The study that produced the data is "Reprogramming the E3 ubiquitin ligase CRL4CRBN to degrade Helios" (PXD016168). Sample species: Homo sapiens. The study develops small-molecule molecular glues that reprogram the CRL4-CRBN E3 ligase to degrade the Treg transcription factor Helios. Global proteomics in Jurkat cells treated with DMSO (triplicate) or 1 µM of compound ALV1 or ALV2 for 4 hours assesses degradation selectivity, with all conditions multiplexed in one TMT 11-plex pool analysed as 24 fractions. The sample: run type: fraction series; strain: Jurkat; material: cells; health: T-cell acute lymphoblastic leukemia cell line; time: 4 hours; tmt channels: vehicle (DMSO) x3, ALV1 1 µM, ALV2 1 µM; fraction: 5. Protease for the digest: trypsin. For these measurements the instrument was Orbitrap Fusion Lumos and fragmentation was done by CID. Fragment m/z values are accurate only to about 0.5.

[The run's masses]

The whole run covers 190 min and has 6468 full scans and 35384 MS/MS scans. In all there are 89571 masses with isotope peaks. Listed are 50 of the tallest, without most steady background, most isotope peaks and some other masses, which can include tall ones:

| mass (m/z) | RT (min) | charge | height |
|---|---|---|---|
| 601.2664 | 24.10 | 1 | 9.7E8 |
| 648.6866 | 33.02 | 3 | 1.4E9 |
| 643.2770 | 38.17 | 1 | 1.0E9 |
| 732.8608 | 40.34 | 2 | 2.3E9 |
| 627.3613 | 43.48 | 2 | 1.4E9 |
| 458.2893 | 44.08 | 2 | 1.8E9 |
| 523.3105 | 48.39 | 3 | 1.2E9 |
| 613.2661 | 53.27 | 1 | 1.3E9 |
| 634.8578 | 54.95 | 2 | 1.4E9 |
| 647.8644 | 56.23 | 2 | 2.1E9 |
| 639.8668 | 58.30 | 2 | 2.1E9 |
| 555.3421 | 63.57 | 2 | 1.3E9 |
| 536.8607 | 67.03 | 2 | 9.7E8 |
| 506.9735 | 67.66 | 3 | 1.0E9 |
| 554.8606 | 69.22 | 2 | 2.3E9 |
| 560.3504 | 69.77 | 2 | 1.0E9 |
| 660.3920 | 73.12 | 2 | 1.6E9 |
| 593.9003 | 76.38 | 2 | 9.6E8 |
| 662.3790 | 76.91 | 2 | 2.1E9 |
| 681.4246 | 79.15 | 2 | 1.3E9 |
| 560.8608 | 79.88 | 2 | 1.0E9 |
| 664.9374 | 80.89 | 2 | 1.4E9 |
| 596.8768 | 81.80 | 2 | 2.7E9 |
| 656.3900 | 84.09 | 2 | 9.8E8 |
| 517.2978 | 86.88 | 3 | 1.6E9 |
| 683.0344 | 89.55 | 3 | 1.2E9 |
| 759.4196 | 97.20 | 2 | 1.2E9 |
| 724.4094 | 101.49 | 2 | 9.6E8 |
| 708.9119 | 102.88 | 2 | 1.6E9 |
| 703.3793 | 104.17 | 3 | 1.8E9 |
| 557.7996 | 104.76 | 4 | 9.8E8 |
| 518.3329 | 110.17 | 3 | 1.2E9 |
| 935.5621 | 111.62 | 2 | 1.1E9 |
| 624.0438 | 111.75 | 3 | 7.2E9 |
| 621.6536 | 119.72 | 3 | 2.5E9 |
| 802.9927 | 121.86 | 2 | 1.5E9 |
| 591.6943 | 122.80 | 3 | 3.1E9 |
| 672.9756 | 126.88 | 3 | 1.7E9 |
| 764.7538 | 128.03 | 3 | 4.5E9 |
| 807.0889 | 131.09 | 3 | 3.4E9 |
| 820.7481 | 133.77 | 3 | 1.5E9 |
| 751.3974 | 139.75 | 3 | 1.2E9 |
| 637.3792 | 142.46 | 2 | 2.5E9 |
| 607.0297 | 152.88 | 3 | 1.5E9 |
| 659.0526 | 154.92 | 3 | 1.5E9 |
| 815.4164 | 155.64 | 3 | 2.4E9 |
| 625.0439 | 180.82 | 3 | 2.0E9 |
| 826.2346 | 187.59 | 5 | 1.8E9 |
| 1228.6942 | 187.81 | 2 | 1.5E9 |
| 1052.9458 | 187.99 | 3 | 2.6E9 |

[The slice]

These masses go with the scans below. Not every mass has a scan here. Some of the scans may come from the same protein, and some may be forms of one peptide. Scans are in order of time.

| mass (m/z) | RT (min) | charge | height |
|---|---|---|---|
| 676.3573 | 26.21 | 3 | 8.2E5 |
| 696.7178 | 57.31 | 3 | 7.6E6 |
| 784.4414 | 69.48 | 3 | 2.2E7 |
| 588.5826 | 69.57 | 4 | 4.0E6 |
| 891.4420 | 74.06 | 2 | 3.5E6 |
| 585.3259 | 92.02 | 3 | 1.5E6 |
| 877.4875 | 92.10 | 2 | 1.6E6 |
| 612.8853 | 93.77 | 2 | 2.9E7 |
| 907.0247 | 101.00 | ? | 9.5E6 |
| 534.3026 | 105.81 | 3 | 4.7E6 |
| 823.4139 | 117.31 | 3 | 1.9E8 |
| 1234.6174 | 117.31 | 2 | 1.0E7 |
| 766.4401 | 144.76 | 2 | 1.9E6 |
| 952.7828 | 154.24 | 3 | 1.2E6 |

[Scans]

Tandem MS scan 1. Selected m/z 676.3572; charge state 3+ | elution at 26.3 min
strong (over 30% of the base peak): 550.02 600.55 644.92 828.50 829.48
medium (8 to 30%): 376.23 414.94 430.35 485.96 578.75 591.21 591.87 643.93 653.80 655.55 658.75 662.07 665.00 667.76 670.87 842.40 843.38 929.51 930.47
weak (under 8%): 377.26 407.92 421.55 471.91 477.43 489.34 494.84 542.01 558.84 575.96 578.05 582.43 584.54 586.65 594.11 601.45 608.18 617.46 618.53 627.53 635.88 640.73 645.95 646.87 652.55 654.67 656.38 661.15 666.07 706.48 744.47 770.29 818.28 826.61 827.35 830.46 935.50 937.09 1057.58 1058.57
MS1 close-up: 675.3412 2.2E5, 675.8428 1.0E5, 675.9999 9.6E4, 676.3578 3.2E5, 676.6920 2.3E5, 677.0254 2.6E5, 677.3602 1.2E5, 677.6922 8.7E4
Possible identities:
* (tmt)-SC(cam)MPHQQTPNQIK(tmt) | 99%
Peak annotations: 376.23 -> y1; 377.26 -> y1 isotope; 414.94 -> y5 2+; 485.96 -> b6 2+; 489.34 -> y2; 550.02 -> b7 2+; 591.21 -> b8-H2O 2+ or b3-NH3; 600.55 -> b8 2+; 608.18 -> b3; 617.46 -> y3; 662.07 -> y9 2+; 828.50 -> y5; 842.40 -> b5; 929.51 -> y6; 1057.58 -> y7

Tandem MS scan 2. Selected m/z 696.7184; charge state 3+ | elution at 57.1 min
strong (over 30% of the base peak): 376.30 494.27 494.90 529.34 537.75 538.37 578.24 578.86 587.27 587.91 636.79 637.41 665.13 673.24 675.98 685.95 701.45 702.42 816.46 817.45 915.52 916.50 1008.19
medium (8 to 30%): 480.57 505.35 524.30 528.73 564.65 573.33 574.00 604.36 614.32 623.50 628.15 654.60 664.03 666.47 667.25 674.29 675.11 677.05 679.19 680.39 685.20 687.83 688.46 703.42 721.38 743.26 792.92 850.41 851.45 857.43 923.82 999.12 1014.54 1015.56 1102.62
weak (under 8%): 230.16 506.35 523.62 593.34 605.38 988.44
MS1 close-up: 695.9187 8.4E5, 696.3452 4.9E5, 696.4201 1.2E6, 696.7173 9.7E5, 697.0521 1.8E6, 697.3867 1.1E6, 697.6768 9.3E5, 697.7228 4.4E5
Possible identities:
* (tmt)-TYVQEHSVVDPVEK(tmt) | 99%
Peak annotations: 376.30 -> y1; 494.27 -> b2; 505.35 -> y2; 506.35 -> y2 isotope; 528.73 -> b7-H2O 2+; 537.75 -> b7 2+; 587.27 -> b8 2+; 593.34 -> b3; 604.36 -> y3; 636.79 -> b9 2+; 701.45 -> y4; 721.38 -> b4; 743.26 -> b11 2+; 792.92 -> b12 2+; 816.46 -> y5; 817.45 -> y5 isotope; 850.41 -> b5; 857.43 -> b13 2+; 915.52 -> y6; 1014.54 -> y7

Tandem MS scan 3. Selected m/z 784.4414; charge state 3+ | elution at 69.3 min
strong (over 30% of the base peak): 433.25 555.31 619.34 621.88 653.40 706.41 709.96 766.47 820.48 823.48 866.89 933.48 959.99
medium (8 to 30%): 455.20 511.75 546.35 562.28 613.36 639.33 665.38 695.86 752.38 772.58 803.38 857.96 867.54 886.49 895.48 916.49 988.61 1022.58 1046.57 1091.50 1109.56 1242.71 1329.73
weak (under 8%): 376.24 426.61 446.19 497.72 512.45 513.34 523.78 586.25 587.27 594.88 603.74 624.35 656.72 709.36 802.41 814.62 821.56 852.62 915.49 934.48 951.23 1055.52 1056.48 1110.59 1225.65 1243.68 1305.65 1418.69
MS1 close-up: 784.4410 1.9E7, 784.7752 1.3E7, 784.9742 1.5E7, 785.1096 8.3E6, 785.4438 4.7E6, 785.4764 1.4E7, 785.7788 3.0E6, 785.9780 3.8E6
Possible identities:
* (tmt)-AHQGTGAGISPVILNSGEGK(tmt) | 99%
Peak annotations: 376.24 -> y1; 426.61 -> b7 2+; 433.25 -> y2; 455.20 -> b8 2+; 511.75 -> b9 2+; 523.78 -> y8 2+; 546.35 -> b10-H2O 2+; 555.31 -> b10 2+; 562.28 -> y3; 594.88 -> b11-H2O 2+; 603.74 -> b11 2+; 613.36 -> y10-NH3 2+ or y10-H2O 2+; 619.34 -> y4; 621.88 -> y10 2+; 653.40 -> b12 2+; 665.38 -> y11 2+; 706.41 -> y5; 709.96 -> b13 2+; 766.47 -> b14 2+; 802.41 -> y6-H2O; 803.38 -> y6-NH3; 820.48 -> y6; 821.56 -> y6 isotope; 823.48 -> b15 2+; 857.96 -> b16-H2O 2+; 866.89 -> b16 2+; 886.49 -> b17-H2O 2+; 895.48 -> b17 2+; 915.49 -> y7-H2O; 916.49 -> y7-NH3; 933.48 -> y7; 934.48 -> y7 isotope; 959.99 -> b18 2+; 988.61 -> b19 2+; 1022.58 -> b9; 1046.57 -> y8; 1091.50 -> b10-H2O; 1109.56 -> b10; 1110.59 -> b10 isotope; 1225.65 -> y10-NH3; 1242.71 -> y10; 1243.68 -> y10 isotope; 1305.65 -> b12; 1329.73 -> y11; 1418.69 -> b13

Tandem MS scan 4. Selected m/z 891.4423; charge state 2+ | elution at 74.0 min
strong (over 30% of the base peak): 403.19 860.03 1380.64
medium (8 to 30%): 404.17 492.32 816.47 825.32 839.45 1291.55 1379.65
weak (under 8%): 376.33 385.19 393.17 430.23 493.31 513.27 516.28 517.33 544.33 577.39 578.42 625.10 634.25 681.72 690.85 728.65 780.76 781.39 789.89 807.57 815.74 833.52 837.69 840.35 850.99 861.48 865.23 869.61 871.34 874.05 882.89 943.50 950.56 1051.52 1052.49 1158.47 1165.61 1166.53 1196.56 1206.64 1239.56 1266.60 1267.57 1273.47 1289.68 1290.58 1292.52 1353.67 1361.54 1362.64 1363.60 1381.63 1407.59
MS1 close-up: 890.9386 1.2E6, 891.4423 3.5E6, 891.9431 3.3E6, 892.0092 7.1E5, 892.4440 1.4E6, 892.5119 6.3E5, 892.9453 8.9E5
Possible identities:
* (tmt)-YVPGSSGSSNTLPTAD | 85%
Peak annotations: 393.17 -> b1; 403.19 -> y4; 404.17 -> y4 isotope; 492.32 -> b2; 493.31 -> b2 isotope; 516.28 -> y5; 1266.60 -> b11; 1290.58 -> y14; 1362.64 -> b12-NH3; 1363.60 -> b12-NH3 isotope; 1379.65 -> b12

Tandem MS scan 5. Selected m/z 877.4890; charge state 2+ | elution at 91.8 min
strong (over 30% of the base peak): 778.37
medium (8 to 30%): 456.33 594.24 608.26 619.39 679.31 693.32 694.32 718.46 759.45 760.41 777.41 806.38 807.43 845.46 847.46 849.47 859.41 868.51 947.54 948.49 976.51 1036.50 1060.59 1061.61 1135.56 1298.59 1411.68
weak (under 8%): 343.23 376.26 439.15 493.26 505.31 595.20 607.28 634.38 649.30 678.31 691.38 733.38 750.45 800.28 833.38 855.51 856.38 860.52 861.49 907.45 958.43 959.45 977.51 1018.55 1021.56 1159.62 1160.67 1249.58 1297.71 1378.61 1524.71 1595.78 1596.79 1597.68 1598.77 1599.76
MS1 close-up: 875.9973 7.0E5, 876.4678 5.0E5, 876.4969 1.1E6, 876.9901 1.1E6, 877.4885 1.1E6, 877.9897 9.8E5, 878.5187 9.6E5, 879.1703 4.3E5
Possible identities:
* (tmt)-IIYVEESGEEK(tmt) | 99%
Peak annotations: 343.23 -> b1; 376.26 -> y1; 456.33 -> b2; 505.31 -> y2; 619.39 -> b3; 634.38 -> y3; 691.38 -> y4; 718.46 -> b4; 778.37 -> y5; 847.46 -> b5; 868.51 -> prec-H2O 2+; 907.45 -> y6; 948.49 -> a6; 958.43 -> b6-H2O; 959.45 -> b6-NH3; 976.51 -> b6; 977.51 -> b6 isotope; 1018.55 -> y7-H2O; 1036.50 -> y7; 1135.56 -> y8; 1249.58 -> b9; 1298.59 -> y9; 1378.61 -> b10; 1411.68 -> y10

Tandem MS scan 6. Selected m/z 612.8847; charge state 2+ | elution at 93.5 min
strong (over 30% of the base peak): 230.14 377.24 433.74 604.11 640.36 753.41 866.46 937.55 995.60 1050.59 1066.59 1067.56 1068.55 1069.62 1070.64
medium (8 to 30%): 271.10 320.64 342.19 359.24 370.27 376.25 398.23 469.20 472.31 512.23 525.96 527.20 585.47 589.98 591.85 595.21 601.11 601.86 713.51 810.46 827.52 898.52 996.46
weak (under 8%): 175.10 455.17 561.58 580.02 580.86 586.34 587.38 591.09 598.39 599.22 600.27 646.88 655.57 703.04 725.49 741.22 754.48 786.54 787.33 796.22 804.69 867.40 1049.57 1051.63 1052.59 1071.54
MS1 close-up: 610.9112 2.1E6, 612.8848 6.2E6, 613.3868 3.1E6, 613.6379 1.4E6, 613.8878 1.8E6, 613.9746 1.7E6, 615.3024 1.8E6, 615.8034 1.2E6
Possible identities:
* (tmt)-PANQLLALR | 99%
Peak annotations: 175.10 -> y1; 271.10 -> y2-NH3; 342.19 -> y3-NH3; 359.24 -> y3; 370.27 -> a2; 398.23 -> b2; 472.31 -> y4; 512.23 -> b3; 585.47 -> y5; 586.34 -> y5 isotope; 604.11 -> prec-H2O 2+; 640.36 -> b4; 713.51 -> y6; 725.49 -> a5; 753.41 -> b5; 754.48 -> b5 isotope; 810.46 -> y7-NH3; 827.52 -> y7; 866.46 -> b6; 867.40 -> b6 isotope; 898.52 -> y8; 937.55 -> b7; 1050.59 -> b8; 1051.63 -> b8 isotope

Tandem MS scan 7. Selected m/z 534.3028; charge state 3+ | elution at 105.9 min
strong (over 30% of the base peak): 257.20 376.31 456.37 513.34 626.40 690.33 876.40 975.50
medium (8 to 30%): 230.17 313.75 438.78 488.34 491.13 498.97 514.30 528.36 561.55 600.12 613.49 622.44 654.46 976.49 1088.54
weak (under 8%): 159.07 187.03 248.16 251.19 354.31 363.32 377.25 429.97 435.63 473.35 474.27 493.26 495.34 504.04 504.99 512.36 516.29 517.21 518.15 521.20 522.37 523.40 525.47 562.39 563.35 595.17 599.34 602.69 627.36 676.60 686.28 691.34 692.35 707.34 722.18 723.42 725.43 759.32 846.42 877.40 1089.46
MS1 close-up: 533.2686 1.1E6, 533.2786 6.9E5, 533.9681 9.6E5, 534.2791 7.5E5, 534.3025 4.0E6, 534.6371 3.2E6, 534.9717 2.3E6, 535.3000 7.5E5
Possible identities:
* (tmt)-EAMEWVIHK(tmt) | 99%
Peak annotations: 159.07 -> Imm-W; 257.20 -> y2 2+; 313.75 -> y3 2+; 363.32 -> y4 2+; 376.31 -> y1; 377.25 -> y1 isotope; 438.78 -> b5 2+; 456.37 -> y5 2+; 488.34 -> b6 2+; 495.34 -> y2-H2O; 513.34 -> y2; 514.30 -> y2 isotope; 528.36 -> prec-H2O 3+; 613.49 -> b8 2+; 626.40 -> y3; 627.36 -> y3 isotope; 690.33 -> b4; 691.34 -> b4 isotope; 725.43 -> y4; 876.40 -> b5; 877.40 -> b5 isotope; 975.50 -> b6; 976.49 -> b6 isotope; 1088.54 -> b7; 1089.46 -> b7 isotope

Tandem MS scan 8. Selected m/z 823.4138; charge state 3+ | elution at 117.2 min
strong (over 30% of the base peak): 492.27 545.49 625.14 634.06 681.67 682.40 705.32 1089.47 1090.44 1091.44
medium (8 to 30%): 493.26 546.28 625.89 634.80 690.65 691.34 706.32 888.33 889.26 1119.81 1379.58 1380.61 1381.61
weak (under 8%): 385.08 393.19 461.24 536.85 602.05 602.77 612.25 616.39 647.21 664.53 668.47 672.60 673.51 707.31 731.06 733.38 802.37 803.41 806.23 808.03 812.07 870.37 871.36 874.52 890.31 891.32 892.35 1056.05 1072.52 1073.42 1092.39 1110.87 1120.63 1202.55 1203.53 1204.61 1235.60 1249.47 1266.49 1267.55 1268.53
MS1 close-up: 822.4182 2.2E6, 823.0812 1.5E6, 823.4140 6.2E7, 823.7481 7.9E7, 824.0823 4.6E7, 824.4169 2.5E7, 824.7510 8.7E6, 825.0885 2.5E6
Against scan 4, the neutral mass is about 686.35 Da heavier. The peaks in common include that scan's b1, b2, b11 and b12. Shifted by that mass: that scan's y4 to 1089.47 (y11 here), y5 to 1202.55 (y12 here).
Possible identities:
* (tmt)-YVPGSSGSSNTLPTADPFTGAGR | 90%
Peak annotations: 393.19 -> b1; 461.24 -> y5; 492.27 -> b2; 545.49 -> y11 2+; 602.05 -> y12 2+; 625.14 -> b11-H2O 2+; 634.06 -> b11 2+; 681.67 -> b12-H2O 2+; 690.65 -> b12 2+; 705.32 -> y7; 733.38 -> b5; 891.32 -> y9; 1089.47 -> y11; 1202.55 -> y12; 1266.49 -> b11; 1379.58 -> b12

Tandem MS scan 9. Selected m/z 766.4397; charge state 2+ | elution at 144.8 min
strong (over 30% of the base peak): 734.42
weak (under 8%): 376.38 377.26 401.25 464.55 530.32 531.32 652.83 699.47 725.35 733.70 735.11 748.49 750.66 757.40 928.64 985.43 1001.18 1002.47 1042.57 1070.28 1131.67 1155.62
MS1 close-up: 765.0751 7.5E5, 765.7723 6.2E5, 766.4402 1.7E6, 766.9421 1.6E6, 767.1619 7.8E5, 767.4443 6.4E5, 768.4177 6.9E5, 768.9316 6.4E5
Possible identities:
* (tmt)-M(ox)LGSLASIIPER | 90%
Peak annotations: 401.25 -> y3; 530.32 -> b3-NH3; 531.32 -> b3-NH3 isotope; 985.43 -> y9; 1131.67 -> b9

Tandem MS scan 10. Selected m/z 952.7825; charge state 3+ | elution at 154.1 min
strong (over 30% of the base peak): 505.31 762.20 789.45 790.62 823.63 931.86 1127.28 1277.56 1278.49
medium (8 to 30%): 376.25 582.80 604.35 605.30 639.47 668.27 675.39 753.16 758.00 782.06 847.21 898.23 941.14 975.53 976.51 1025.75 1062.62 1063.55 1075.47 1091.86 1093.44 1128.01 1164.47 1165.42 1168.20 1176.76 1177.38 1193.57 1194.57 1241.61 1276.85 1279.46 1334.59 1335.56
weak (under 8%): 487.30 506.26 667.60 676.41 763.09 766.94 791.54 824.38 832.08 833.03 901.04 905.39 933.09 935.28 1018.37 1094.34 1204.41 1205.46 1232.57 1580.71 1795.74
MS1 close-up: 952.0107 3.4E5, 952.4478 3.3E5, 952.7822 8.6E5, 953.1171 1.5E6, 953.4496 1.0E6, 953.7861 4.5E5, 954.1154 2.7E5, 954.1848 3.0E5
Possible identities:
* (tmt)-DC(cam)QESDEALGPTMMSWNAVEK(tmt) | 99%
Peak annotations: 376.25 -> y1; 505.31 -> y2; 506.26 -> y2 isotope; 582.80 -> b8 2+; 604.35 -> y3; 639.47 -> b9 2+; 668.27 -> b10 2+; 675.39 -> y4; 676.41 -> y4 isotope; 758.00 -> b12-H2O 2+; 762.20 -> y11 2+ or b4; 766.94 -> b12 2+; 789.45 -> y5; 790.62 -> y12 2+; 823.63 -> b13-H2O 2+; 847.21 -> y13 2+; 898.23 -> b14 2+; 975.53 -> y6; 976.51 -> y6 isotope; 1062.62 -> y7; 1063.55 -> y7 isotope; 1075.47 -> b7-H2O; 1091.86 -> b17 2+; 1093.44 -> b7; 1094.34 -> b7 isotope; 1127.28 -> b18 2+; 1164.47 -> b8; 1165.42 -> b8 isotope; 1176.76 -> y19 2+ or b19 2+; 1193.57 -> y8; 1277.56 -> b9; 1278.49 -> b9 isotope; 1334.59 -> b10; 1335.56 -> b10 isotope

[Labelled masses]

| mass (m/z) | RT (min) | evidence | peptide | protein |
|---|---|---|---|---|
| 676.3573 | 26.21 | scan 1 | (tmt)-SC(cam)MPHQQTPNQIK(tmt) | MASTL |
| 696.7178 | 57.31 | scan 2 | (tmt)-TYVQEHSVVDPVEK(tmt) | PRELID3B |
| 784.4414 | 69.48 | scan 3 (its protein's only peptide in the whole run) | (tmt)-AHQGTGAGISPVILNSGEGK(tmt) | DCP1B (rests on one peptide) |
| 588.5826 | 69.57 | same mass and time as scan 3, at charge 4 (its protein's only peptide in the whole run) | (tmt)-AHQGTGAGISPVILNSGEGK(tmt) | DCP1B (rests on one peptide) |
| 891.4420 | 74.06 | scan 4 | (tmt)-YVPGSSGSSNTLPTAD | PLAA |
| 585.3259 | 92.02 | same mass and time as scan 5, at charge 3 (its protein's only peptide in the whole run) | (tmt)-IIYVEESGEEK(tmt) | SMC1B (rests on one peptide) |
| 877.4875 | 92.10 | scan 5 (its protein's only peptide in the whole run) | (tmt)-IIYVEESGEEK(tmt) | SMC1B (rests on one peptide) |
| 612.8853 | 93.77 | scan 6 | (tmt)-PANQLLALR | PLAA |
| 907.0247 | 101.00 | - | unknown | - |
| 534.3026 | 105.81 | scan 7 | (tmt)-EAMEWVIHK(tmt) | PRELID3B |
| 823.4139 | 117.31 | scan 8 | (tmt)-YVPGSSGSSNTLPTADPFTGAGR | PLAA |
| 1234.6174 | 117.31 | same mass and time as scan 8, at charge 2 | (tmt)-YVPGSSGSSNTLPTADPFTGAGR | PLAA |
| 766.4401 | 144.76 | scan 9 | (tmt)-M(ox)LGSLASIIPER | INTS7 |
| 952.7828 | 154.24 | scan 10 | (tmt)-DC(cam)QESDEALGPTMMSWNAVEK(tmt) | MASTL |

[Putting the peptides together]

- Scans 1 and 10: 2 peptides of Serine/threonine-protein kinase greatwall (MASTL, Q96GX5). These scans cover residues 326-346 and 703-715 of its 879 residues.
- Scans 2 and 7: 2 peptides of PRELI domain containing protein 3B (PRELID3B, Q9Y3B1). These scans cover residues 76-89 and 158-166 of its 194 residues.
- Scans 4, 6 and 8: 3 peptides of Phospholipase A-2-activating protein (PLAA, Q9Y263). These scans cover residues 477-499 and 653-661 of its 795 residues.